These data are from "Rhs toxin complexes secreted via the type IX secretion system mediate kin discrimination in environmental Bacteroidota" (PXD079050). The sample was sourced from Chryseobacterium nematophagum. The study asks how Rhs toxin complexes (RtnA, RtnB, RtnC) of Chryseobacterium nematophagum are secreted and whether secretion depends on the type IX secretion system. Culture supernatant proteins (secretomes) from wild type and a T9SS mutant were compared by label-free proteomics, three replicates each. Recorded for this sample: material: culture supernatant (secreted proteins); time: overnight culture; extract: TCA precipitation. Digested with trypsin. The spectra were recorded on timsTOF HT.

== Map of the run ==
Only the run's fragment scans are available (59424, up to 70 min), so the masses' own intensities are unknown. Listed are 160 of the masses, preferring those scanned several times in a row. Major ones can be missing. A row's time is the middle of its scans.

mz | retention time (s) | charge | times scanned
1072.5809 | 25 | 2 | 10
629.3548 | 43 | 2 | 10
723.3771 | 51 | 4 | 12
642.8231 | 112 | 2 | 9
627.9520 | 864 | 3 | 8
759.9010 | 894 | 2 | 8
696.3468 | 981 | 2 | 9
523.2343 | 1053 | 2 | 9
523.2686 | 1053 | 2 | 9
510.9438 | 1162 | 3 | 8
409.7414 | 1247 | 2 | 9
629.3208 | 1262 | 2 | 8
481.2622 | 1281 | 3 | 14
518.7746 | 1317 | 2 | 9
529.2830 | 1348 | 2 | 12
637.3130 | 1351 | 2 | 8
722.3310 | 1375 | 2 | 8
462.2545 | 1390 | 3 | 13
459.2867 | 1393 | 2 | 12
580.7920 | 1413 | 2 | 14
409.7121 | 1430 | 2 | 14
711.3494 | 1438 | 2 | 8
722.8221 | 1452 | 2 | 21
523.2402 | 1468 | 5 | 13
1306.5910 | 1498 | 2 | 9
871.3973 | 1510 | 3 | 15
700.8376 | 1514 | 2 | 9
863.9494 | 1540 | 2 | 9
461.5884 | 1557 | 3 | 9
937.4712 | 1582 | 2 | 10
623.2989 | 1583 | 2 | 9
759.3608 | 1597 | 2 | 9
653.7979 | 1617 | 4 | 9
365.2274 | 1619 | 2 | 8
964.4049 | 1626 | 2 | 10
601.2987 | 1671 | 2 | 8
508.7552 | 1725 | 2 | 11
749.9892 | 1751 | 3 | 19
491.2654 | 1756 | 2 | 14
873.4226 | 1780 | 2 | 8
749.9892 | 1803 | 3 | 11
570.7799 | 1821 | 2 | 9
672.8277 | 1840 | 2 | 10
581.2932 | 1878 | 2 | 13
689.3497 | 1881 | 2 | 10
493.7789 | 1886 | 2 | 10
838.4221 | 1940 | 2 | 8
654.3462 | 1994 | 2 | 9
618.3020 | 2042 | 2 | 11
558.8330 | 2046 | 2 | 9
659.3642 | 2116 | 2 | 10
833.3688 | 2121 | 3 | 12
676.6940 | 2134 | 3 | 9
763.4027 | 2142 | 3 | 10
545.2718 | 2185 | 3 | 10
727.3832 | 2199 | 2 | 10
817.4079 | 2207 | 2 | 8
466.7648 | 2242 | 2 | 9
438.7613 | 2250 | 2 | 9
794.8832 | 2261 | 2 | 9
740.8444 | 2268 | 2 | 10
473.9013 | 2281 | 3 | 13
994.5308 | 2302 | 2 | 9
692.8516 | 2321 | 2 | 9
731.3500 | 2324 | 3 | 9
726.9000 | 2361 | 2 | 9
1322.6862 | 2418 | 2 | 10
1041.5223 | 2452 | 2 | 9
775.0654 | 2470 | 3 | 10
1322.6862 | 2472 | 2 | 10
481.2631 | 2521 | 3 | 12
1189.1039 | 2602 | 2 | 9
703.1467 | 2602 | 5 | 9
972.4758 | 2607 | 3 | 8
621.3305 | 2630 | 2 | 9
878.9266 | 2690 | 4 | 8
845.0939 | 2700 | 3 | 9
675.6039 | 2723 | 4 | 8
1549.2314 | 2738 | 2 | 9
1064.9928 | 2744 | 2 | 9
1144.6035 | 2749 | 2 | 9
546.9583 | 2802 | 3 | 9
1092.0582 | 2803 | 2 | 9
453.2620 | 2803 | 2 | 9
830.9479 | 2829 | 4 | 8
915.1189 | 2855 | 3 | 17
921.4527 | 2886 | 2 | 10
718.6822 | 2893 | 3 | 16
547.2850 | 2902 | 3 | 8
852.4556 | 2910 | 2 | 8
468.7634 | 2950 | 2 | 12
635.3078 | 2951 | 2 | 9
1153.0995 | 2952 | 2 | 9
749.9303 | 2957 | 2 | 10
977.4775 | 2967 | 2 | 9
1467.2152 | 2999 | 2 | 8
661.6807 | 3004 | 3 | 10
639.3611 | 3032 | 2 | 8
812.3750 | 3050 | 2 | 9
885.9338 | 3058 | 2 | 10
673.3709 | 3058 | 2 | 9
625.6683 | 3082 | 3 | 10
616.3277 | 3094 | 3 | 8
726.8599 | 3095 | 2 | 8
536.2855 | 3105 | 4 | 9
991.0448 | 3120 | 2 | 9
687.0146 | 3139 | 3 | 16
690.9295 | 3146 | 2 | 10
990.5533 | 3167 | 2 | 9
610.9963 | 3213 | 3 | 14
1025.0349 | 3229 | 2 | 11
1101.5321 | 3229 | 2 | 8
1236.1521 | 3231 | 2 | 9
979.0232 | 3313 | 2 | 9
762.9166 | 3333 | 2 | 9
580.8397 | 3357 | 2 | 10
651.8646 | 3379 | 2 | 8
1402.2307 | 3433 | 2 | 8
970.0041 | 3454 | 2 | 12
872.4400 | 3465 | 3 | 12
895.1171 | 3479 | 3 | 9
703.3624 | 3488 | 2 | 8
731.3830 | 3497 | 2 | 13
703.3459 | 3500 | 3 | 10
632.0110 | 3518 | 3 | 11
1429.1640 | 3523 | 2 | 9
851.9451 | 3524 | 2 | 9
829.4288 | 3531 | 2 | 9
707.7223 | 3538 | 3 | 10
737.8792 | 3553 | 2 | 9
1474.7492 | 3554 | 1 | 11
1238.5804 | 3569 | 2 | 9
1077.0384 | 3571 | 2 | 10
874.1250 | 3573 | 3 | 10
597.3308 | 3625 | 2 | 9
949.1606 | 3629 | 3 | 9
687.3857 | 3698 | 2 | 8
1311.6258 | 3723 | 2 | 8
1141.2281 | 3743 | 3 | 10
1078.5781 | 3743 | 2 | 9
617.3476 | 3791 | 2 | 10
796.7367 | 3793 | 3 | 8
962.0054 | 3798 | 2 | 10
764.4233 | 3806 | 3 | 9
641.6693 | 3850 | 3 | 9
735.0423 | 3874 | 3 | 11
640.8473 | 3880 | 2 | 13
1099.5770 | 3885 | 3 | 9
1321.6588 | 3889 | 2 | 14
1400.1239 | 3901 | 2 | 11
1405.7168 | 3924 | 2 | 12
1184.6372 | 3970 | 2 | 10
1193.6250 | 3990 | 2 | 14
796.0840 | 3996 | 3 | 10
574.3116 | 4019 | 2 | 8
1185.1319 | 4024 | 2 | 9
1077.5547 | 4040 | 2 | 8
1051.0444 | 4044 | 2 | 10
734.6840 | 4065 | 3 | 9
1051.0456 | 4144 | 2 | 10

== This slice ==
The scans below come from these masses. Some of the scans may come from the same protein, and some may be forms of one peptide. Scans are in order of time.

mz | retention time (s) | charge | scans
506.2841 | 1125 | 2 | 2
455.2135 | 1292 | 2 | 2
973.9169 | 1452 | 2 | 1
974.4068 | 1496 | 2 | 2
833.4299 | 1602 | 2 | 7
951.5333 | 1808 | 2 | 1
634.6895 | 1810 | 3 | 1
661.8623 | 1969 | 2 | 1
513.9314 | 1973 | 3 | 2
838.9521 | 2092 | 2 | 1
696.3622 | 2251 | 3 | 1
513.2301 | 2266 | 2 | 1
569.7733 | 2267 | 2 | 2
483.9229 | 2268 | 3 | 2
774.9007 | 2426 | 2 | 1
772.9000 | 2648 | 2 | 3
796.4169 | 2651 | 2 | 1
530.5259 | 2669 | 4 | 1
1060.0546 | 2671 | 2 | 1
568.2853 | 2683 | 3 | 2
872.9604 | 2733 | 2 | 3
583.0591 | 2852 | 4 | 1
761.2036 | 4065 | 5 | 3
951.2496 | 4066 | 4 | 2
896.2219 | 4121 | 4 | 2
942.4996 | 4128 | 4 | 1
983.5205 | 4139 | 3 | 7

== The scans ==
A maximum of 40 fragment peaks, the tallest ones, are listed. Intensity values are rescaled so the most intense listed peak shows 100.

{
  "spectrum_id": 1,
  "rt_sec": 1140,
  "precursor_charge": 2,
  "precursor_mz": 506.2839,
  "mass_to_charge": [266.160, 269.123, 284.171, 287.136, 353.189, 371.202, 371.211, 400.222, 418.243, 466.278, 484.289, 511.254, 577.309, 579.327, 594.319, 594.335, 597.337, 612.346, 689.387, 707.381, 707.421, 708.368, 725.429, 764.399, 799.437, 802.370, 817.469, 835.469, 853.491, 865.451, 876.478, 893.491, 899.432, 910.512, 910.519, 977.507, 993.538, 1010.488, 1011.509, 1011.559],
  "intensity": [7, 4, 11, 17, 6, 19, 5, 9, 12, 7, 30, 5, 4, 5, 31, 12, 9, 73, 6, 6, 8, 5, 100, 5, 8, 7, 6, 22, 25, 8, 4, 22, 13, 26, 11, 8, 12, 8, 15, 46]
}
Likeliest peptide: TGQLQLSHK
Confidence: confident, 99%
Peaks accounted for: 266.160 y2-H2O+, 269.123 b3-H2O+, 284.171 y2+, 287.136 b3+, 353.189 y3-H2O+, 371.202 y3+, 400.222 b4+, 418.243 y7-H2O++, 466.278 y4-H2O+, 484.289 y4+, 511.254 b5-NH3+, 594.335 y5-H2O+, 612.346 y5+, 707.421 y6-H2O+, 725.429 y6+, 835.469 y7-H2O+, 853.491 y7+, 865.451 b8+, 893.491 y8-NH3+, 910.512 y8+, 1011.559 precursor+

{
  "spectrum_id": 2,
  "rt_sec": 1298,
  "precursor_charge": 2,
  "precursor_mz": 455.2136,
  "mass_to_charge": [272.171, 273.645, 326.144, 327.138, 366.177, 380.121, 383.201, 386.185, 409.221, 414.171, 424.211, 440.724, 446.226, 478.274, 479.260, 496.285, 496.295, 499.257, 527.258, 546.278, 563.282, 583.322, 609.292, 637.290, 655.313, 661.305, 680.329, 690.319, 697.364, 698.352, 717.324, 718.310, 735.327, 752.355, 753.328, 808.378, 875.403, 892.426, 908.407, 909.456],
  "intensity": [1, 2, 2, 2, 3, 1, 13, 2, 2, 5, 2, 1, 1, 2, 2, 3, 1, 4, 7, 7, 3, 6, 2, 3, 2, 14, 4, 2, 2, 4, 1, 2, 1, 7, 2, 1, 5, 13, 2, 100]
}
Likeliest peptide: TFDHFSR
Confidence: probable, 90%
Peaks accounted for: 273.645 y4++, 409.221 y3+, 546.278 y4+, 661.305 y5+, 808.378 y6+

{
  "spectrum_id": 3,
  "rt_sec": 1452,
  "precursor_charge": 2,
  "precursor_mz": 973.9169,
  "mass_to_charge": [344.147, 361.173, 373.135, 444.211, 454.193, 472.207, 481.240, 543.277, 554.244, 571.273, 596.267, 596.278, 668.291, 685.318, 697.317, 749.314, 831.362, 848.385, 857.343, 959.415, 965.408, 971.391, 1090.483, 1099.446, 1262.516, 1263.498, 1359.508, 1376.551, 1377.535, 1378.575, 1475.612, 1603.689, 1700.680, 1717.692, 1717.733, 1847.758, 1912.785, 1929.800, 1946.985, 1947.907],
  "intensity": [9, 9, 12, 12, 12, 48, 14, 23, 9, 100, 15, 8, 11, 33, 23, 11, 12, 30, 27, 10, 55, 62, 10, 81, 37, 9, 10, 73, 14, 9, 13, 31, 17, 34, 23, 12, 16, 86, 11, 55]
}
Likeliest peptide: VEDQVNYQNC[Carbamidomethyl]TDNGYK
Confidence: confident, 99%
Peaks accounted for: 344.147 b3+, 373.135 internal EDQ, 444.211 a4+, 454.193 b4-H2O+, 472.207 b4+, 481.240 y4+, 543.277 a5+, 554.244 b5-NH3+, 571.273 b5+, 596.267 y5+, 668.291 b6-NH3+, 685.318 b6+, 697.317 y6+, 831.362 b7-NH3+, 848.385 b7+, 857.343 y7+, 959.415 b8-NH3+, 965.408 precursor-NH3++, 971.391 y8+, 1090.483 b9+, 1099.446 y9+, 1262.516 y10+, 1359.508 y11-NH3+, 1376.551 y11+, 1475.612 y12+, 1603.689 y13+, 1700.680 y14-H2O+, 1847.758 y15+

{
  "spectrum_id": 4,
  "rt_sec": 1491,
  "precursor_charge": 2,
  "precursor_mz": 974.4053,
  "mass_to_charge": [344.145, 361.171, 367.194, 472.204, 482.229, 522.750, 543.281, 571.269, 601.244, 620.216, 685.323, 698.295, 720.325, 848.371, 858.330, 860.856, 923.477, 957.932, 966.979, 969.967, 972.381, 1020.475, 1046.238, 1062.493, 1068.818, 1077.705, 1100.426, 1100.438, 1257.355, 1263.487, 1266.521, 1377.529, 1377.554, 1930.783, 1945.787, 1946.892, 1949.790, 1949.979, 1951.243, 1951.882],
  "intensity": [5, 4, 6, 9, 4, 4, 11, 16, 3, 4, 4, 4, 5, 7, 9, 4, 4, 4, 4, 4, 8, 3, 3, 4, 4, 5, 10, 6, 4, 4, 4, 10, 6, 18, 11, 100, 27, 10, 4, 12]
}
Relative to scan 3, this peptide measures about 0.98 Da heavier. Shared peaks include that scan's b3+, b4+, b5+, b6+ and b7+. Moved by the same mass: scan 3's y4+ to 482.229, y6+ to 698.295, y7+ to 858.330, y8+ to 972.381, y9+ to 1100.426.
Likeliest peptide: VEDQVNYQNC[Carbamidomethyl]TDN[Deamidated]GYK
Confidence: confident, 98%
Peaks accounted for: 344.145 b3+, 367.194 y3+, 472.204 b4+, 482.229 y4+, 571.269 b5+, 685.323 b6+, 698.295 y6+, 848.371 b7+, 858.330 y7+, 972.381 y8+, 1100.426 y9+, 1263.487 y10+, 1377.529 y11+

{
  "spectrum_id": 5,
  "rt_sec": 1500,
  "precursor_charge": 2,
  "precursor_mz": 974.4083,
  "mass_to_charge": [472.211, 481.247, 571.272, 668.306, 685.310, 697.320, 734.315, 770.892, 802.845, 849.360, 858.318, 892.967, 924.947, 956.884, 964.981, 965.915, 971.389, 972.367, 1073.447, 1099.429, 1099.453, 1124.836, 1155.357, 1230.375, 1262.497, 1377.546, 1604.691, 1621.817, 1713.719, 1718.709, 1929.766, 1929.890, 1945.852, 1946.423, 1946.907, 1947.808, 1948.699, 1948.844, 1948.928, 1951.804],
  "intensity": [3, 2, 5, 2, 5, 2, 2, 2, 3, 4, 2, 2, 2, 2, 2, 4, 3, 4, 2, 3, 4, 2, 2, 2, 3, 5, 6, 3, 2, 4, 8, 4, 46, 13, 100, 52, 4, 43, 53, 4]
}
The same precursor as scan 4 and at about the same time. A modification may sit on another residue here, which would move the fragments between the two sites. Shared peaks include that scan's b4+, b5+ and y11+.
Likeliest peptide: VEDQVN[Deamidated]YQNC[Carbamidomethyl]TDNGYK
Confidence: probable, 85%
Lower-ranked matches: other (unlikely, 15%)
Peaks accounted for: 472.211 b4+, 481.247 y4+, 571.272 b5+, 697.320 y6+, 802.845 y13++, 849.360 b7+, 965.915 precursor-NH3++, 971.389 y8+, 1073.447 b9-H2O+, 1099.453 y9+, 1262.497 y10+, 1377.546 y11+, 1604.691 y13+, 1947.808 precursor+

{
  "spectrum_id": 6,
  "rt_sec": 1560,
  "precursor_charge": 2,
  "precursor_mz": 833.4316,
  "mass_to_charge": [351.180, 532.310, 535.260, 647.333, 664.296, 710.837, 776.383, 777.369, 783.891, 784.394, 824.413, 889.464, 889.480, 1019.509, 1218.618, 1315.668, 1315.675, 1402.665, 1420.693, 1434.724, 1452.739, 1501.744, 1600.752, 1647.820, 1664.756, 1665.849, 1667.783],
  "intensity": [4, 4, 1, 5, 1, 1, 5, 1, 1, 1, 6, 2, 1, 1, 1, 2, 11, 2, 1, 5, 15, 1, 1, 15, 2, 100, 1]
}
Likeliest peptide: VNHPSEILEDGQTVK
Confidence: confident, 99%
Peaks accounted for: 351.180 b3+, 532.310 y5+, 535.260 b5+, 647.333 y6+, 664.296 b6+, 710.837 b13++, 776.383 y7+, 783.891 y14++, 784.394 y14++ isotope, 824.413 precursor-H2O++, 889.464 y8+, 1019.509 b9+, 1218.618 y11+, 1315.675 y12+, 1402.665 b13-H2O+, 1420.693 b13+, 1434.724 y13-H2O+, 1452.739 y13+, 1501.744 b14-H2O+, 1665.849 precursor+

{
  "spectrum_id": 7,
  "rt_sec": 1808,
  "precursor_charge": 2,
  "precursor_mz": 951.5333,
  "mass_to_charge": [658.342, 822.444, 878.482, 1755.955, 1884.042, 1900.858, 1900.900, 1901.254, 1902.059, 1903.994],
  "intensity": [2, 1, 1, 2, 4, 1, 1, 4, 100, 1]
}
Likeliest peptide: IEATKDTTNNALKIEIK
Confidence: possible, 60%
Lower-ranked matches: other (possible, 40%)
Peaks accounted for: 658.342 b6+, 878.482 b16++, 1755.955 b16+, 1902.059 precursor+

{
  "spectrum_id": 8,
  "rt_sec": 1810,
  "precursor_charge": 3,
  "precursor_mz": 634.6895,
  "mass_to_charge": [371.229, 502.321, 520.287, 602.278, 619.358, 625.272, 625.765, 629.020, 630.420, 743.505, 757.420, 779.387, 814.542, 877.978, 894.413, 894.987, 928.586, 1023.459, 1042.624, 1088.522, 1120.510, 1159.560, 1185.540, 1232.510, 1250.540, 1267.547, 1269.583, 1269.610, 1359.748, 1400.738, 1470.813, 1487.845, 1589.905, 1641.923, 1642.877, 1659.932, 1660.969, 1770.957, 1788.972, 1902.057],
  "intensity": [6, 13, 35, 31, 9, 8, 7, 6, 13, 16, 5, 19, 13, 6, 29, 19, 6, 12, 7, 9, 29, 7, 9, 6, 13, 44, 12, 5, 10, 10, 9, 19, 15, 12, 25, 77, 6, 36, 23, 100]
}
Likeliest peptide: IEATKDTTNNALKIEIK
Confidence: confident, 99%
Peaks accounted for: 371.229 y3-H2O+, 502.321 y4+, 629.020 precursor-NH3+++, 630.420 y5+, 743.505 y6+, 757.420 b14++, 814.542 y7+, 894.987 y16++, 928.586 y8+, 1042.624 y9+, 1088.522 b10+, 1159.560 b11+, 1359.748 y12+, 1400.738 b13+, 1470.813 y13-NH3+, 1487.845 y13+, 1641.923 y15-H2O+, 1642.877 b15+, 1659.932 y15+, 1770.957 y16-H2O+, 1788.972 y16+, 1902.057 precursor+

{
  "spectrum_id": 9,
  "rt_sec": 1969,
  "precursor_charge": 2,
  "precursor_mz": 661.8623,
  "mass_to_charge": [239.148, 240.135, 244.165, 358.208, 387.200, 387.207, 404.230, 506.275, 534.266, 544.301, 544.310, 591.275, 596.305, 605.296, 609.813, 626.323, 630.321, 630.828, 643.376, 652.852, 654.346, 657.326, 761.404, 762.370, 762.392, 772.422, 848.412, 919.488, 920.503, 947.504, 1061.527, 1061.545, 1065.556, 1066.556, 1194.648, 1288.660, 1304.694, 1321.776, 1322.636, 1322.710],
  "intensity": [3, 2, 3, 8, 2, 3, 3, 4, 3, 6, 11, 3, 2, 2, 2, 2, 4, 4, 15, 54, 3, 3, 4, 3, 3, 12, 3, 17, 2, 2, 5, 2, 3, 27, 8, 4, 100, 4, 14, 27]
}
Likeliest peptide: QKFFEVSVNPK
Confidence: confident, 99%
Peaks accounted for: 239.148 b2-H2O+, 240.135 b2-NH3+, 244.165 y2+, 358.208 y3+, 387.200 b3-NH3+, 404.230 b3+, 534.266 b4-NH3+, 544.310 y5+, 643.376 y6+, 652.852 precursor-H2O++, 761.404 b6-H2O+, 772.422 y7+, 919.488 y8+, 947.504 b8-H2O+, 1061.545 b9-H2O+, 1066.556 y9+, 1194.648 y10+, 1322.710 precursor+

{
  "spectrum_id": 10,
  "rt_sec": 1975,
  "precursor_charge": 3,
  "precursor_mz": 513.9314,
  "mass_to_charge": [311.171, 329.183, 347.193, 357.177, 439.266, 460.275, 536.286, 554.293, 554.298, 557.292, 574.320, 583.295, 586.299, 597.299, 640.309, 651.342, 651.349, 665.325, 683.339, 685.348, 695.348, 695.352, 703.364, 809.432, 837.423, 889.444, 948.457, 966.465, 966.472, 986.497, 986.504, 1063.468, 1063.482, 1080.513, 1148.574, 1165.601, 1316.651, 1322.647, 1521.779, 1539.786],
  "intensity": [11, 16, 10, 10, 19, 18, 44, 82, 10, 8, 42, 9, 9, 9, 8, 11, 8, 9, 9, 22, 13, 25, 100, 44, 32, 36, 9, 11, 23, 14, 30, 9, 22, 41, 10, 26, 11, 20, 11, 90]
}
Likeliest peptide: QLS[Dehydrated]KDPWENIEAK
Confidence: likely, 75%
Lower-ranked matches: QLSKD[Dehydrated]PWENIEAK (unlikely, 10%); other (unlikely, 15%)
Peaks accounted for, assuming the first: 311.171 b3+, 329.183 y3-H2O+, 347.193 y3+, 357.177 internal ENI, 439.266 b4+, 460.275 y4+, 536.286 b5-H2O+, 554.293 b5+, 557.292 y5-NH3+, 574.320 y5+, 597.299 b10++, 640.309 internal PWENI, 651.349 b6+, 685.348 y6-H2O+, 703.364 y6+, 809.432 a7+, 837.423 b7+, 889.444 y7+, 948.457 b8-H2O+, 966.465 b8+, 986.497 y8+, 1063.482 b9-NH3+, 1080.513 b9+, 1322.647 b11+, 1539.786 precursor+

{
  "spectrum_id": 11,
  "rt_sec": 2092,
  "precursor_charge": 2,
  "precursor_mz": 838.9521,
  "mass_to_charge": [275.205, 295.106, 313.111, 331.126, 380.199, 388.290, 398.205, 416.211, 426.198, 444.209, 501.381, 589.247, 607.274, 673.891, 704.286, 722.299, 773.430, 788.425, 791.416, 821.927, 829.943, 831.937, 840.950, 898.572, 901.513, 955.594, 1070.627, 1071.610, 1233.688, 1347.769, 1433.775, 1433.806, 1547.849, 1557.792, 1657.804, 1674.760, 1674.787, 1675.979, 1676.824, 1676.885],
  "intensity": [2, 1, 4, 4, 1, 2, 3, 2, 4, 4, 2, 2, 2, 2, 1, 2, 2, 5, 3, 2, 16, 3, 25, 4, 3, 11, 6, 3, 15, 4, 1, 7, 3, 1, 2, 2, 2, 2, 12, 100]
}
Likeliest peptide: ENSIYDGPATQLIKK
Confidence: confident, 99%
Peaks accounted for: 275.205 y2+, 313.111 b3-H2O+, 331.126 b3+, 388.290 y3+, 398.205 internal PATQ, 426.198 b4-H2O+, 444.209 b4+, 501.381 y4+, 607.274 b5+, 673.891 y12++, 704.286 b6-H2O+, 722.299 b6+, 829.943 precursor-H2O++, 898.572 y8+, 955.594 y9+, 1070.627 y10+, 1233.688 y11+, 1433.806 y13+, 1547.849 y14+, 1676.885 precursor+

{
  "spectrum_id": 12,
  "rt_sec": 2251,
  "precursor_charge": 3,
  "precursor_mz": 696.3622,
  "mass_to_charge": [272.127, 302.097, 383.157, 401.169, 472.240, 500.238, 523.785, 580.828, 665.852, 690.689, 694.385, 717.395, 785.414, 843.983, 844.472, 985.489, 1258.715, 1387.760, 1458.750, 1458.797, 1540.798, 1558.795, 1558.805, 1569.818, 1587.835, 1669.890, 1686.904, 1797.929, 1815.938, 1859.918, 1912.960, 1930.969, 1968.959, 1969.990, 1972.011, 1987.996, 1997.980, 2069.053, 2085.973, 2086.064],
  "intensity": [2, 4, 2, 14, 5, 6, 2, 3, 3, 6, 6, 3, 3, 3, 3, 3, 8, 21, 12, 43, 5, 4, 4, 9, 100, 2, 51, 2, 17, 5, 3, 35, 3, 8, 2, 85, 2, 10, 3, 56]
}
Likeliest peptide: VGDEVEAEVLTLDREERK
Confidence: confident, 99%
Peaks accounted for: 272.127 b3+, 302.097 internal GDE, 383.157 b4-H2O+, 401.169 b4+, 472.240 a5+, 500.238 b5+, 523.785 y8++, 690.689 precursor-NH3+++, 694.385 y11++, 717.395 y5+, 785.414 y13-H2O++, 985.489 y17-H2O++, 1258.715 y10+, 1387.760 y11+, 1458.797 y12+, 1569.818 y13-H2O+, 1587.835 y13+, 1669.890 y14-NH3+, 1686.904 y14+, 1797.929 y15-H2O+, 1815.938 y15+, 1912.960 y16-H2O+, 1930.969 y16+, 1969.990 y17-H2O+, 1987.996 y17+

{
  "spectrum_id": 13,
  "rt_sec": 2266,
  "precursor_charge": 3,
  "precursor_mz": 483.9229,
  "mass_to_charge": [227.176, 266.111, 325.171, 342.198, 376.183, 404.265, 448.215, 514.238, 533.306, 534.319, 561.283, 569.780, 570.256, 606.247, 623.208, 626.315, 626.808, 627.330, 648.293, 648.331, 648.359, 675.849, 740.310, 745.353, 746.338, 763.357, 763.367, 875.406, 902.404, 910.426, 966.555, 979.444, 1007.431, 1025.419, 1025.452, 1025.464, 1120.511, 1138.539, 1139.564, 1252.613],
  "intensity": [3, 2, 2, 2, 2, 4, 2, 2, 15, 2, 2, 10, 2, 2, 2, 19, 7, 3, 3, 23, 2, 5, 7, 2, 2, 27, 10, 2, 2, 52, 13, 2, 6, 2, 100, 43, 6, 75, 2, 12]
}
Likeliest peptide: VVILDFDDEKTR
Confidence: confident, 99%
Peaks accounted for: 227.176 internal IL, 404.265 y3+, 533.306 y4+, 626.315 y10++, 648.331 y5+, 675.849 y11++, 745.353 y6-H2O+, 746.338 y6-NH3+, 763.357 y6+, 910.426 y7+, 1025.452 y8+, 1138.539 y9+

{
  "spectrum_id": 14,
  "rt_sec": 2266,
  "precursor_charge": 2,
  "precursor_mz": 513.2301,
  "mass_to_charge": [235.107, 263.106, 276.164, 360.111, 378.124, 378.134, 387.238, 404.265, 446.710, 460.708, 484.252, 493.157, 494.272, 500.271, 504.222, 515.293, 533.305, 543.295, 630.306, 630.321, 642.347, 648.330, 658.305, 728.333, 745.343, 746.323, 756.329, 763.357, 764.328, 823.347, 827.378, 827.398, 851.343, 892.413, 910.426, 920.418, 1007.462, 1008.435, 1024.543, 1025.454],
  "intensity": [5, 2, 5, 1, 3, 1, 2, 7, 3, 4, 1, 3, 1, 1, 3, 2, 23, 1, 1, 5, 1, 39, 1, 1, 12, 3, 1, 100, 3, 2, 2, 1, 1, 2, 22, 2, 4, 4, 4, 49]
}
Against scan 13, this peptide measures about 424.30 Da lighter. Recurring here: scan 13's y3+, y4+, y5+, y6+ and y7+.
Likeliest peptide: DFDDEKTR
Confidence: confident, 99%
Peaks accounted for: 235.107 a2+, 263.106 b2+, 276.164 y2+, 378.134 b3+, 387.238 y3-NH3+, 404.265 y3+, 446.710 y7-H2O++, 493.157 b4+, 504.222 precursor-H2O++, 515.293 y4-H2O+, 533.305 y4+, 630.321 y5-H2O+, 648.330 y5+, 745.343 y6-H2O+, 746.323 y6-NH3+, 763.357 y6+, 823.347 a7+, 851.343 b7+, 892.413 y7-H2O+, 910.426 y7+, 1025.454 precursor+

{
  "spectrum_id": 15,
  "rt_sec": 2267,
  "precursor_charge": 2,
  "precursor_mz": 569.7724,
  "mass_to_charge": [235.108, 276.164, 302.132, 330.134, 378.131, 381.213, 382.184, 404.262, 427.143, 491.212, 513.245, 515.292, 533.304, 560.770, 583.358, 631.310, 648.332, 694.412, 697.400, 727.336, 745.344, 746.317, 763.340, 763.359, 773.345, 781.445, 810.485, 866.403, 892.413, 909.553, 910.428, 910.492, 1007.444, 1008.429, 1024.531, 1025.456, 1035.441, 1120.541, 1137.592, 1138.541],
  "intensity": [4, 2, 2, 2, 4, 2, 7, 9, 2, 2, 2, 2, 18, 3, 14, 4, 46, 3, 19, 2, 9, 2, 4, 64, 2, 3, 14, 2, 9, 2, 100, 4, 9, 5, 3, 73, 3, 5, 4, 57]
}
Against scan 14, the neutral mass is about 113.08 Da heavier. The peaks in common include scan 14's y2+, y3+, y4+, y5+, y6+ and y7+. Shifted by that mass: that scan's b3+ to 491.212 (b4+ here).
Likeliest peptide: LDFDDEKTR
Confidence: confident, 99%
Peaks accounted for: 276.164 y2+, 378.131 internal DFD, 382.184 y6++, 404.262 y3+, 491.212 b4+, 515.292 y4-H2O+, 533.304 y4+, 560.770 precursor-H2O++, 631.310 y5-NH3+, 648.332 y5+, 745.344 y6-H2O+, 763.359 y6+, 892.413 y7-H2O+, 910.428 y7+, 1007.444 y8-H2O+, 1008.429 y8-NH3+, 1025.456 y8+, 1138.541 precursor+

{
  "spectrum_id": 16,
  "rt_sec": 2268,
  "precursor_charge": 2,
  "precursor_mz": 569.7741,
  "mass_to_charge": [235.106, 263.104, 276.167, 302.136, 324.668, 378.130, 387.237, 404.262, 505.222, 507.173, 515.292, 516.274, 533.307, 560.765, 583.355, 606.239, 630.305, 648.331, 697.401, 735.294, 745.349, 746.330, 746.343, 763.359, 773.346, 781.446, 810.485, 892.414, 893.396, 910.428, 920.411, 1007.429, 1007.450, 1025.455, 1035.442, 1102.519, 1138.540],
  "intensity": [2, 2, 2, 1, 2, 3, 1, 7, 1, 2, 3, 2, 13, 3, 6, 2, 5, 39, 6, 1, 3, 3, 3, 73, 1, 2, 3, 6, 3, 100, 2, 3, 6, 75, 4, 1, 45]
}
Same precursor as scan 15 and at about the same time. The peaks in common include scan 15's y2+, y3+, y4+, y5+, y6+, y7+ and y8+.
Likeliest peptide: LDFDDEKTR
Confidence: confident, 99%
Peaks accounted for: 235.106 internal DF-CO, 263.104 internal DF, 276.167 y2+, 324.668 y5++, 378.130 internal DFD, 387.237 y3-NH3+, 404.262 y3+, 507.173 internal FDDE, 515.292 y4-H2O+, 516.274 y4-NH3+, 533.307 y4+, 560.765 precursor-H2O++, 606.239 b5+, 648.331 y5+, 745.349 y6-H2O+, 746.330 y6-NH3+, 763.359 y6+, 892.414 y7-H2O+, 893.396 y7-NH3+, 910.428 y7+, 1007.450 y8-H2O+, 1025.455 y8+, 1138.540 precursor+

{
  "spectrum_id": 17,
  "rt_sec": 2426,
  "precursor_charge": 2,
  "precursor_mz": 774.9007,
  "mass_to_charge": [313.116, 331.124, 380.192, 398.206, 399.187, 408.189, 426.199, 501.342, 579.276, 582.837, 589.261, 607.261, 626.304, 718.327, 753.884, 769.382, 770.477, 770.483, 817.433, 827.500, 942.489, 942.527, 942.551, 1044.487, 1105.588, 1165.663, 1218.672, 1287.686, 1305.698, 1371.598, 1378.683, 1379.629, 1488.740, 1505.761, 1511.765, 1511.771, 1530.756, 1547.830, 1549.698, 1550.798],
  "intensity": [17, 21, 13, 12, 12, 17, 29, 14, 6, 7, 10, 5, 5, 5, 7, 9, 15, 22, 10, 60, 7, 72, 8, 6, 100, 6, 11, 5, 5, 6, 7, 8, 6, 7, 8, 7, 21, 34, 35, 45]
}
Against scan 11, this peptide measures about 128.10 Da lighter. The peaks in common include scan 11's b3+. Shifted by that mass: scan 11's y8+ to 770.477 (y7+ here), y9+ to 827.500 (y8+ here), y10+ to 942.527 (y9+ here), y11+ to 1105.588 (y10+ here), y13+ to 1305.698 (y12+ here).
Likeliest peptide: ENSIYDGPATQLIK
Confidence: confident, 99%
Peaks accounted for: 313.116 b3-H2O+, 331.124 b3+, 398.206 internal PATQ, 426.199 b4-H2O+, 501.342 y4+, 589.261 b5-H2O+, 770.477 y7+, 827.500 y8+, 942.527 y9+, 1105.588 y10+, 1218.672 y11+, 1287.686 y12-H2O+, 1305.698 y12+

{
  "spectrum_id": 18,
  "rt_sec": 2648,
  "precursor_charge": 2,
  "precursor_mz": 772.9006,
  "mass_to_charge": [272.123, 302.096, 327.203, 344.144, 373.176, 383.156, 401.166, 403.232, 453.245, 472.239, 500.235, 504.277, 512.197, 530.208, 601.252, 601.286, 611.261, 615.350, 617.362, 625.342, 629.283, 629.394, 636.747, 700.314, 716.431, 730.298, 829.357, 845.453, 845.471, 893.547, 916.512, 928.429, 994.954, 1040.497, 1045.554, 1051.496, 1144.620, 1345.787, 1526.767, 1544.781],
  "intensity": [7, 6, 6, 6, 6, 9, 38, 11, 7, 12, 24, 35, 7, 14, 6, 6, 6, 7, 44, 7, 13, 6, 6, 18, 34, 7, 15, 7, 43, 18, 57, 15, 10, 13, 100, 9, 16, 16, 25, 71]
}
Against scan 12, the neutral mass is about 542.28 Da lighter. The peaks in common include scan 12's b3+, b4+ and b5+. Shifted by that mass: that scan's y10+ to 716.431 (y6+ here), y11+ to 845.471 (y7+ here), y12+ to 916.512 (y8+ here), y13+ to 1045.554 (y9+ here), y14+ to 1144.620 (y10+ here).
Likeliest peptide: VGDEVEAEVLTLDR
Confidence: confident, 99%
Peaks accounted for: 272.123 b3+, 302.096 internal GDE, 344.144 internal DEV, 383.156 b4-H2O+, 401.166 b4+, 403.232 y3+, 472.239 a5+, 500.235 b5+, 504.277 y4+, 601.286 a6+, 617.362 y5+, 629.283 b6+, 700.314 b7+, 716.431 y6+, 829.357 b8+, 845.471 y7+, 916.512 y8+, 928.429 b9+, 1045.554 y9+, 1144.620 y10+, 1544.781 precursor+

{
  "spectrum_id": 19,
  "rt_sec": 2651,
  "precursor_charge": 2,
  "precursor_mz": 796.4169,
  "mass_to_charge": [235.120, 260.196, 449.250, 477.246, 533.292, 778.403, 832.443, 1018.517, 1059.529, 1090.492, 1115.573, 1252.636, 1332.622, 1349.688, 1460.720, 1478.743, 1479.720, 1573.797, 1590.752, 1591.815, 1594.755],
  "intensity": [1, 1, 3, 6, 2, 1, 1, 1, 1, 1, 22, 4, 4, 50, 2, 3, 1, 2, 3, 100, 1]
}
Likeliest peptide: LEPHPWDALSADLK
Confidence: confident, 99%
Peaks accounted for: 235.120 internal PH, 260.196 y2+, 449.250 a4+, 477.246 b4+, 533.292 y5+, 832.443 y8+, 1018.517 y9+, 1059.529 b9+, 1115.573 y10+, 1252.636 y11+, 1332.622 b12+, 1349.688 y12+, 1460.720 y13-H2O+, 1478.743 y13+, 1591.815 precursor+

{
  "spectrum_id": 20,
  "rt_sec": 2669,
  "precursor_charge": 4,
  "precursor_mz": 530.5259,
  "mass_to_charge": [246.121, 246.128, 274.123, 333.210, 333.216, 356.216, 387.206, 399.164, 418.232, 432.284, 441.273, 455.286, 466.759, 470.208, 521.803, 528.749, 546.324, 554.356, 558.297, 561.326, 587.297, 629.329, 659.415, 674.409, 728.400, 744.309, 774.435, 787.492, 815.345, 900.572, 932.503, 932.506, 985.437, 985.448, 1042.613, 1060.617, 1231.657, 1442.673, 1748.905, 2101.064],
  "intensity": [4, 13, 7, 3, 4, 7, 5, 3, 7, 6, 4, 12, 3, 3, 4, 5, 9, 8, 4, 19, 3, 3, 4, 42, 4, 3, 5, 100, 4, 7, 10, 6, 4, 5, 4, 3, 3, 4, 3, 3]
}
Likeliest peptide: QLEPHPWDALSADLKVGDK
Confidence: probable, 90%
Peaks accounted for: 418.232 y4+, 466.759 y9++, 528.749 b9-H2O++, 546.324 y5+, 587.297 b5-H2O+, 659.415 y6+, 774.435 y7+, 932.503 y9+, 985.448 b8-H2O+, 1231.657 y12+, 1442.673 b13-H2O+, 1748.905 y16+
Probable second peptide in the scan: C[Carbamidomethyl]ILLEVVSK, charge 2, m/z 530.81; its peaks: 274.123 b2+, 333.216 y3+, 387.206 b3+, 432.284 y4+, 561.326 y5+, 674.409 y6+, 728.400 b6+, 787.492 y7+

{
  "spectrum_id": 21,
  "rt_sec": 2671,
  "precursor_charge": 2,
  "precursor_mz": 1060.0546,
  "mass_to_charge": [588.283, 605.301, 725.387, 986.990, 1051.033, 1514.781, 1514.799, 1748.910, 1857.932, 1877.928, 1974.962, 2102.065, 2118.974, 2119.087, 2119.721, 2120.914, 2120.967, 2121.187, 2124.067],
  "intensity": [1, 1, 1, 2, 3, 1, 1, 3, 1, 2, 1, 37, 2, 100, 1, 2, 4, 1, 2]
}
Likeliest peptide: QLEPHPWDALSADLKVGDK
Confidence: probable, 90%
Peaks accounted for: 588.283 b5-NH3+, 605.301 b5+, 986.990 b18++, 1051.033 precursor-H2O++, 1514.781 y14+, 1748.910 y16+, 1857.932 b17+, 1877.928 y17+

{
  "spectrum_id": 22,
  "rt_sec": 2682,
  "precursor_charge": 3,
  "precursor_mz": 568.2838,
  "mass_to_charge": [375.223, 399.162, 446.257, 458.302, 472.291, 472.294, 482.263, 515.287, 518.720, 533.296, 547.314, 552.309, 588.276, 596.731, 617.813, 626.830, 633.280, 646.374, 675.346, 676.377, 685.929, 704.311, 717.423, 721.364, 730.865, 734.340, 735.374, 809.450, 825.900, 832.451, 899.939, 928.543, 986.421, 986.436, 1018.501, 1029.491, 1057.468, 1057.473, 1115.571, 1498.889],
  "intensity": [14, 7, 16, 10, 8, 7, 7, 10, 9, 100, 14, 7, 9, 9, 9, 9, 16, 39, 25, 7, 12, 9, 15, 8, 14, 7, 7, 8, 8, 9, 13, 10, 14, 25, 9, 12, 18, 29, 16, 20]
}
Compared with scan 19, the neutral mass is about 111.01 Da heavier. Shared peaks include that scan's y5+, y8+, y9+ and y10+.
Likeliest peptide: [Gln->pyro-Glu]-QLEPHPWDALSADLK
Confidence: confident, 99%
Peaks accounted for: 375.223 y3+, 446.257 y4+, 515.287 y5-H2O+, 533.296 y5+, 588.276 b5+, 617.813 y11-H2O++, 626.830 y11++, 633.280 internal PHPWD, 646.374 y6+, 675.346 y12++, 704.311 internal PHPWDA, 717.423 y7+, 730.865 y13-H2O++, 832.451 y8+, 986.436 b8+, 1018.501 y9+, 1057.473 b9+, 1115.571 y10+

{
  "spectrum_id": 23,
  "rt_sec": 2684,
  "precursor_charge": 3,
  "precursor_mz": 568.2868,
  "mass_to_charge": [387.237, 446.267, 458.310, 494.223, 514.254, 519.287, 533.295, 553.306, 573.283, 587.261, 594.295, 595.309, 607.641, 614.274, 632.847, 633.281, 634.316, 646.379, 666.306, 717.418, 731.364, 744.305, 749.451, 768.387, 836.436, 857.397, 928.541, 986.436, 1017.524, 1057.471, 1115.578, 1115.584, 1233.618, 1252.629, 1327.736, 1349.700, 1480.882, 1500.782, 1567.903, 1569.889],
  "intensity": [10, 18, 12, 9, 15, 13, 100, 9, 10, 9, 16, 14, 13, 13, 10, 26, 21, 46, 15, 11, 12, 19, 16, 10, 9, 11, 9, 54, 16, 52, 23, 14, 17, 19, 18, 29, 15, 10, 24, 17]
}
Same precursor as scan 22 and at about the same time. Shared peaks include that scan's b8+, b9+, y4+, y5+, y6+, y7+ and y10+.
Likeliest peptide: [Gln->pyro-Glu]-QLEPHPWDALSADLK
Confidence: confident, 99%
Peaks accounted for: 446.267 y4+, 533.295 y5+, 633.281 internal PHPWD, 646.379 y6+, 717.418 y7+, 731.364 y13-NH3++, 986.436 b8+, 1057.471 b9+, 1115.578 y10+, 1252.629 y11+, 1349.700 y12+

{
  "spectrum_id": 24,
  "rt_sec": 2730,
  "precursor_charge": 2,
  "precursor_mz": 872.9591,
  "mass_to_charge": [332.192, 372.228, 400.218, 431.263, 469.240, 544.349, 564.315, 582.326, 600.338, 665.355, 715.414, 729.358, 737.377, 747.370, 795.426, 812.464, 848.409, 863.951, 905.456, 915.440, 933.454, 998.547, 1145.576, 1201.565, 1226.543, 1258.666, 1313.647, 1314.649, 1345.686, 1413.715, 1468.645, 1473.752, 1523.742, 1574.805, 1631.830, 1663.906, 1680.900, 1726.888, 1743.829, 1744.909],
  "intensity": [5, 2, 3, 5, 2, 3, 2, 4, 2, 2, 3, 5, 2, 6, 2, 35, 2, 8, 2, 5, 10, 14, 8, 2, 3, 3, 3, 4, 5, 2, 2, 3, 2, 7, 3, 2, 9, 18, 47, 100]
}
Likeliest peptide: LGTGASLM[Oxidation]WPGNIVQGK
Confidence: confident, 99%
Peaks accounted for: 332.192 y3+, 372.228 a5+, 400.218 b5+, 431.263 y4+, 469.240 b6-H2O+, 544.349 y5+, 582.326 b7-H2O+, 600.338 b7+, 715.414 y7+, 729.358 b8-H2O+, 737.377 y14++, 747.370 b8+, 795.426 y8-NH3+, 812.464 y8+, 863.951 precursor-H2O++, 905.456 a9+, 915.440 b9-H2O+, 933.454 b9+, 998.547 y9+, 1145.576 y10+, 1201.565 b12+, 1258.666 y11+, 1314.649 b13+, 1345.686 y12+, 1413.715 b14+, 1473.752 y14+, 1523.742 b15-H2O+, 1574.805 y15+, 1631.830 y16+, 1744.909 precursor+

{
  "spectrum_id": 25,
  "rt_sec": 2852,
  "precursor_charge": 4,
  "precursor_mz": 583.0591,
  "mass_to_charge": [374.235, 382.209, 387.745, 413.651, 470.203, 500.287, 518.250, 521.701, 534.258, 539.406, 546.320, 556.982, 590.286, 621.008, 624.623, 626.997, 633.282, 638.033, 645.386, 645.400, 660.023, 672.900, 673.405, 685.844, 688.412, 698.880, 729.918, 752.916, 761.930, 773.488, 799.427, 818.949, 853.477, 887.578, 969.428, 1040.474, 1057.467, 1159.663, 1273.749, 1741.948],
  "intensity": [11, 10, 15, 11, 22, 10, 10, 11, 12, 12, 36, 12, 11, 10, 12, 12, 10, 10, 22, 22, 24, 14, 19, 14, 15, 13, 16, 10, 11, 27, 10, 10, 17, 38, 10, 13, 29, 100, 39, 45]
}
Compared with scan 23, this peptide measures about 626.37 Da heavier. Shared peaks include scan 23's b9+. Moved by the same mass: that scan's y5+ to 1159.663 (y11+ here), y10+ to 1741.948 (y16+ here).
Likeliest peptide: [Gln->pyro-Glu]-QLEPHPWDALSADLKVGDKVK
Confidence: probable, 90%
Peaks accounted for: 470.203 internal PWDA, 518.250 internal PHPW, 546.320 y5+, 626.997 y17+++, 645.400 y6+, 729.918 y14++, 773.488 y7+, 969.428 b8-NH3+, 1057.467 b9+, 1159.663 y11+, 1741.948 y16+

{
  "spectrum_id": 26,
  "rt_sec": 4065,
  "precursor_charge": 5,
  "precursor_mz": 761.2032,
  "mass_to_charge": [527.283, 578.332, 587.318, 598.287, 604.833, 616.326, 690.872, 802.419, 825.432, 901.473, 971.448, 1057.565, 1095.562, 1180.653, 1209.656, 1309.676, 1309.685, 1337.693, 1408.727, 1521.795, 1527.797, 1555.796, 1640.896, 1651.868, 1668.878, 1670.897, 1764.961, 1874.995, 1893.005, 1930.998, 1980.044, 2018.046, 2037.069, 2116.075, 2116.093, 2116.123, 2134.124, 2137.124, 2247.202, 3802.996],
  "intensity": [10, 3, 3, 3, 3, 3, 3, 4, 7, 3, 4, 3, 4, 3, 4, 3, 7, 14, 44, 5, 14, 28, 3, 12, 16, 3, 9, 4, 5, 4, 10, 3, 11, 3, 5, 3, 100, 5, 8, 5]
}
Likeliest peptide: TKGGMIVDVHGIEAFLPGSQIDVKPIKDYDQFVGK
Confidence: probable, 90%
Peaks accounted for: 578.332 y5+, 598.287 internal PGSQID, 604.833 b12++, 802.419 b8+, 901.473 b9+, 971.448 y8+, 1095.562 b11+, 1309.676 y11+, 1337.693 b13+, 1408.727 b14+, 1527.797 a15+, 1555.796 b15+, 1651.868 y14+, 1668.878 b16+, 1764.961 y15+, 1874.995 y16-H2O+, 1893.005 y16+, 1980.044 y17+, 2037.069 y18+, 2116.093 y19-H2O+, 2134.124 y19+, 2247.202 y20+

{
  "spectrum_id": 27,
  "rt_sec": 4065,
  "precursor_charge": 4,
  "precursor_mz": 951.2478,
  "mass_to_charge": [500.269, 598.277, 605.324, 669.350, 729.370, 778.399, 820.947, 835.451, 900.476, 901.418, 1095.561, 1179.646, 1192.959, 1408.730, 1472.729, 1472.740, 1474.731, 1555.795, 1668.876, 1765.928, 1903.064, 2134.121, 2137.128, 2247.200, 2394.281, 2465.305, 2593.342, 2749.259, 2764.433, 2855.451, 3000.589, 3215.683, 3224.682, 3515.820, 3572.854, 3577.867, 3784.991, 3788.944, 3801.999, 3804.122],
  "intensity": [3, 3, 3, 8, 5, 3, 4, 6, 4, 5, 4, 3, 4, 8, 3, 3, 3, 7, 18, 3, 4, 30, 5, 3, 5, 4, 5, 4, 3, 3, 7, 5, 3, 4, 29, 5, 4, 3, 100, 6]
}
Same neutral mass as scan 26, at another charge and at about the same time. Shared peaks include that scan's b11+, b14+, b15+, b16+, y19+ and y20+.
Likeliest peptide: TKGGMIVDVHGIEAFLPGSQIDVKPIKDYDQFVGK
Confidence: probable, 90%
Peaks accounted for: 669.350 b13++, 778.399 b15++, 1095.561 b11+, 1408.730 b14+, 1555.795 b15+, 1668.876 b16+, 1765.928 b17+, 2134.121 y19+, 2247.200 y20+, 2394.281 y21+, 2465.305 y22+, 2764.433 y25+, 3000.589 y27+, 3224.682 b30+, 3515.820 y32+, 3572.854 y33+, 3801.999 precursor+

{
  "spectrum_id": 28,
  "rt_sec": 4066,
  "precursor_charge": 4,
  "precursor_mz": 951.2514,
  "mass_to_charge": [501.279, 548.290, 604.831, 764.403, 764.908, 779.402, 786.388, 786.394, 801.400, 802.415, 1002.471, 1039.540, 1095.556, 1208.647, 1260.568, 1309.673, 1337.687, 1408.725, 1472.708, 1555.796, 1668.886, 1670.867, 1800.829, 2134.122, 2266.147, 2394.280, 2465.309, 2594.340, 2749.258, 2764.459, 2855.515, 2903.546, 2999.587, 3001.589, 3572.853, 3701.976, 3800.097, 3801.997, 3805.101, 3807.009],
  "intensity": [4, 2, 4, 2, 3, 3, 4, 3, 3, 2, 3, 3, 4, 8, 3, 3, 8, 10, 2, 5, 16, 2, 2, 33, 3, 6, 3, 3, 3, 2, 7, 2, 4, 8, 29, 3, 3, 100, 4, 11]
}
Same neutral mass as scan 26, at another charge and at about the same time. The peaks in common include that scan's b11+, b12++, b13+, b14+, b15+, b16+, y11+ and y19+.
Likeliest peptide: TKGGMIVDVHGIEAFLPGSQIDVKPIKDYDQFVGK
Confidence: probable, 90%
Peaks accounted for: 548.290 b11++, 604.831 b12++, 802.415 b8+, 1095.556 b11+, 1208.647 b12+, 1309.673 y11+, 1337.687 b13+, 1408.725 b14+, 1555.796 b15+, 1668.886 b16+, 2134.122 y19+, 2266.147 b22+, 2394.280 y21+, 2465.309 y22+, 2594.340 y23+, 2764.459 y25+, 3572.853 y33+, 3801.997 precursor+

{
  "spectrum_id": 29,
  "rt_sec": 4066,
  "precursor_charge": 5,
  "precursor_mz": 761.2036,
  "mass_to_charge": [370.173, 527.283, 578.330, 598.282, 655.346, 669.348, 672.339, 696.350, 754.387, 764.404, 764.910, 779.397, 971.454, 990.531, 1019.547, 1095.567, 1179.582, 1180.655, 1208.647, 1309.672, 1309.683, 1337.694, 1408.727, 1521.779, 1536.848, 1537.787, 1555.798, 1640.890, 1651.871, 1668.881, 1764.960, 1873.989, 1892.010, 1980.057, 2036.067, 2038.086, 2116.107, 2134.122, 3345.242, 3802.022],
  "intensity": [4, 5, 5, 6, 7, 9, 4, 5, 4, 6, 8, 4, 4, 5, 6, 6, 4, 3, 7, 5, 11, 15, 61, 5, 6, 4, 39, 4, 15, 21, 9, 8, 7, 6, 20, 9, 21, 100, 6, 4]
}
Same precursor as scan 26 and at about the same time. Shared peaks include scan 26's b16+, y5+, y8+, y11+, y14+, y15+, y17+ and y19+.
Likeliest peptide: TKGGMIVDVHGIEAFLPGSQIDVKPIKDYDQFVGK
Confidence: probable, 90%
Peaks accounted for: 370.173 internal PGSQ, 578.330 y5+, 598.282 internal PGSQID, 655.346 y11++, 669.348 b13++, 696.350 b14-NH3++, 971.454 y8+, 990.531 y17++, 1095.567 b11+, 1180.655 a12+, 1208.647 b12+, 1309.683 y11+, 1337.694 b13+, 1408.727 b14+, 1536.848 y13+, 1537.787 b15-H2O+, 1555.798 b15+, 1640.890 a16+, 1651.871 y14+, 1668.881 b16+, 1764.960 y15+, 1980.057 y17+, 2116.107 y19-H2O+, 2134.122 y19+, 3802.022 precursor+

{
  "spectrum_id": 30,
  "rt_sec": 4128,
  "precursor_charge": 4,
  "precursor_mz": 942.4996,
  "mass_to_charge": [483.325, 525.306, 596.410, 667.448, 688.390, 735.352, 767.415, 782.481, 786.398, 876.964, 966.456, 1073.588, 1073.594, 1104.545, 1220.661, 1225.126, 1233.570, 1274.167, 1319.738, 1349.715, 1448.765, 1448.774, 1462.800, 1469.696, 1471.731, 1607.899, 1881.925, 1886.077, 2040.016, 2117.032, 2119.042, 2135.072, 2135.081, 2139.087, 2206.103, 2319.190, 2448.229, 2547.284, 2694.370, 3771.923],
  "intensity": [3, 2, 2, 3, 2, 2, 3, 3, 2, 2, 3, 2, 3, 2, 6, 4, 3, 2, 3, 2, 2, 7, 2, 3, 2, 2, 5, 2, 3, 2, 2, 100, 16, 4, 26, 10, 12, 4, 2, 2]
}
Likeliest peptide: GKVVVLADYGAFVEIAPGVEGLIHVSEMSWSTHLR
Confidence: probable, 90%
Peaks accounted for: 483.325 b5+, 596.410 b6+, 667.448 b7+, 735.352 y12++, 782.481 b8+, 1073.594 b11+, 1220.661 b12+, 1233.570 y10+, 1274.167 y23++, 1319.738 b13+, 1448.774 b14+, 1469.696 y12+, 1881.925 y16+, 2117.032 y19-H2O+, 2135.072 y19+, 2206.103 y20+, 2319.190 y21+, 2448.229 y22+, 2547.284 y23+, 2694.370 y24+

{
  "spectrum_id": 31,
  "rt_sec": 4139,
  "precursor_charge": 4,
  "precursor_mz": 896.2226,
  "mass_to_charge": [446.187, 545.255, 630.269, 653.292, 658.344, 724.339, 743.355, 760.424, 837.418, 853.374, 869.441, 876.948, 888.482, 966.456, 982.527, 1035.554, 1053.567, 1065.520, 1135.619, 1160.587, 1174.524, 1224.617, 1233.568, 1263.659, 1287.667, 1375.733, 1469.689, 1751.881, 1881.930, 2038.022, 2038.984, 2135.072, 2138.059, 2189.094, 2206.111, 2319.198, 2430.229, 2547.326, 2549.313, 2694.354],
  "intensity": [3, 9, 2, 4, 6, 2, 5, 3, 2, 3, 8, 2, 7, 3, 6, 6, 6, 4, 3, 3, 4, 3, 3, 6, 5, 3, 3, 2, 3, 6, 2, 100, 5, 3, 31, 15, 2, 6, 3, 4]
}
Compared with scan 30, this peptide measures about 185.11 Da lighter. Recurring here: scan 30's y10+, y12+, y16+, y19+, y20+, y21+, y23+ and y24+. Shifted by that mass: that scan's b11+ to 888.482 (b9+ here), b12+ to 1035.554 (b10+ here), b14+ to 1263.659 (b12+ here).
Likeliest peptide: VVVLADYGAFVEIAPGVEGLIHVSEMSWSTHLR
Confidence: probable, 90%
Peaks accounted for: 760.424 b7+, 876.948 y15++, 888.482 b9+, 1035.554 b10+, 1224.617 y22++, 1233.568 y10+, 1263.659 b12+, 1469.689 y12+, 1881.930 y16+, 2038.022 y18+, 2135.072 y19+, 2189.094 y20-NH3+, 2206.111 y20+, 2319.198 y21+, 2430.229 y22-H2O+, 2547.326 y23+, 2694.354 y24+
Probable second peptide in the scan: STEQVISENADLISFALYEM[Oxidation]GIKI, charge 3, m/z 896.46; its peaks: 446.187 b4+, 545.255 b5+, 658.344 b6+, 869.441 y7+, 982.527 y8+, 1053.567 y9+, 1174.524 b11+, 1287.667 y11+

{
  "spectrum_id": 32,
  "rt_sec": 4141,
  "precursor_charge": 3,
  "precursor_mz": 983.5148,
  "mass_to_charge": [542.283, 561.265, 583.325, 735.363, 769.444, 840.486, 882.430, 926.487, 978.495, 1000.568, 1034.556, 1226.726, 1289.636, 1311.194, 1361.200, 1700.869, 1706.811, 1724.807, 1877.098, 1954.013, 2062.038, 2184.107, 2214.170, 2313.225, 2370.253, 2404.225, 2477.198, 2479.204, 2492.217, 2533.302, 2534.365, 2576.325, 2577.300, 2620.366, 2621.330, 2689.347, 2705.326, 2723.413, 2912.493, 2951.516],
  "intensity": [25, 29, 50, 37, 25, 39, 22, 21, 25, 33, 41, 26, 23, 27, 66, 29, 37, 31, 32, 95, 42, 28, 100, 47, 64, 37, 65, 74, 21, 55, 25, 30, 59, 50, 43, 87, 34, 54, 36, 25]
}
Likeliest peptide: NITSYGVFIDLGGVDGLIHITDLSWSR
Confidence: probable, 90%
Peaks accounted for: 561.265 b5-H2O+, 735.363 b7+, 882.430 b8+, 978.495 b9-NH3+, 1034.556 b20-NH3++, 1361.200 y25++, 1954.013 y18+, 2214.170 y20+, 2313.225 y21+, 2370.253 y22+, 2533.302 y23+, 2620.366 y24+

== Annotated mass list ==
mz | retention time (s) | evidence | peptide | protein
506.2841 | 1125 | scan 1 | TGQLQLSHK | Small ribosomal subunit protein bS1 (A0A3M7L991)
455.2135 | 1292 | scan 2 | TFDHFSR | Thiol-activated cytolysin (A0A3M7LGC3)
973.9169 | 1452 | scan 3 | VEDQVNYQNC[Carbamidomethyl]TDNGYK | Thiol-activated cytolysin (A0A3M7LGC3)
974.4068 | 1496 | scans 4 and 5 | VEDQVNYQNC[Carbamidomethyl]TDN[Deamidated]GYK | Thiol-activated cytolysin (A0A3M7LGC3)
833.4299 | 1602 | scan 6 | VNHPSEILEDGQTVK | Small ribosomal subunit protein bS1 (A0A3M7L991)
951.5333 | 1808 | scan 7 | IEATKDTTNNALKIEIK (uncertain) | Thiol-activated cytolysin (A0A3M7LGC3), if the peptide is right
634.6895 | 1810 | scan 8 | IEATKDTTNNALKIEIK | Thiol-activated cytolysin (A0A3M7LGC3)
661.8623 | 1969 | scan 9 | QKFFEVSVNPK | Thiol-activated cytolysin (A0A3M7LGC3)
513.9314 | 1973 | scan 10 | QLS[Dehydrated]KDPWENIEAK (site uncertain) | Small ribosomal subunit protein bS1 (A0A3M7L991)
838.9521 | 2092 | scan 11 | ENSIYDGPATQLIKK | Thiol-activated cytolysin (A0A3M7LGC3)
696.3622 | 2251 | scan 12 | VGDEVEAEVLTLDREERK | Small ribosomal subunit protein bS1 (A0A3M7L991)
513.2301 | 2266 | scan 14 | DFDDEKTR | Small ribosomal subunit protein bS1 (A0A3M7L991)
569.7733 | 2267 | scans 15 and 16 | LDFDDEKTR | Small ribosomal subunit protein bS1 (A0A3M7L991)
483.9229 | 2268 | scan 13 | VVILDFDDEKTR | Small ribosomal subunit protein bS1 (A0A3M7L991)
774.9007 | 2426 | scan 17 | ENSIYDGPATQLIK | Thiol-activated cytolysin (A0A3M7LGC3)
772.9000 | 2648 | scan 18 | VGDEVEAEVLTLDR | Small ribosomal subunit protein bS1 (A0A3M7L991)
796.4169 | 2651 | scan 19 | LEPHPWDALSADLK | Small ribosomal subunit protein bS1 (A0A3M7L991)
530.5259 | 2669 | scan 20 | QLEPHPWDALSADLKVGDK | Small ribosomal subunit protein bS1 (A0A3M7L991)
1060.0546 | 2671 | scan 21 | QLEPHPWDALSADLKVGDK | Small ribosomal subunit protein bS1 (A0A3M7L991)
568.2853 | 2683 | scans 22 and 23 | [Gln->pyro-Glu]-QLEPHPWDALSADLK | Small ribosomal subunit protein bS1 (A0A3M7L991)
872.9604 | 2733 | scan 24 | LGTGASLM[Oxidation]WPGNIVQGK | Thiol-activated cytolysin (A0A3M7LGC3)
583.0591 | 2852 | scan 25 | [Gln->pyro-Glu]-QLEPHPWDALSADLKVGDKVK | Small ribosomal subunit protein bS1 (A0A3M7L991)
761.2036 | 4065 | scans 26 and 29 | TKGGMIVDVHGIEAFLPGSQIDVKPIKDYDQFVGK | Small ribosomal subunit protein bS1 (A0A3M7L991)
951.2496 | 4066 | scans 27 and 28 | TKGGMIVDVHGIEAFLPGSQIDVKPIKDYDQFVGK | Small ribosomal subunit protein bS1 (A0A3M7L991)
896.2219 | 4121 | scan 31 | VVVLADYGAFVEIAPGVEGLIHVSEMSWSTHLR | Small ribosomal subunit protein bS1 (A0A3M7L991)
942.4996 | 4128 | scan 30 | GKVVVLADYGAFVEIAPGVEGLIHVSEMSWSTHLR | Small ribosomal subunit protein bS1 (A0A3M7L991)
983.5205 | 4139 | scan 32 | NITSYGVFIDLGGVDGLIHITDLSWSR | Small ribosomal subunit protein bS1 (A0A3M7L991)

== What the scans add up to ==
- Scans 1, 6, 10, 12, 13, 14, 15, 16, 18, 19, 20, 21, 22, 23, 25, 26, 27, 28, 29, 30, 31 and 32: 16 peptides of Small ribosomal subunit protein bS1 (D1631_12990, A0A3M7L991). These scans cover residues 110-118, 147-181, 232-285, 292-347, 355-372 and 379-391 of its 595 residues.
- Scans 2, 3, 4, 5, 8, 9, 11, 17 and 24: 7 peptides of Thiol-activated cytolysin (D1632_04110, A0A3M7LGC3). These scans cover residues 36-50, 77-100, 219-229, 378-393 and 517-533 of its 535 residues. Scan 7 may belong here too.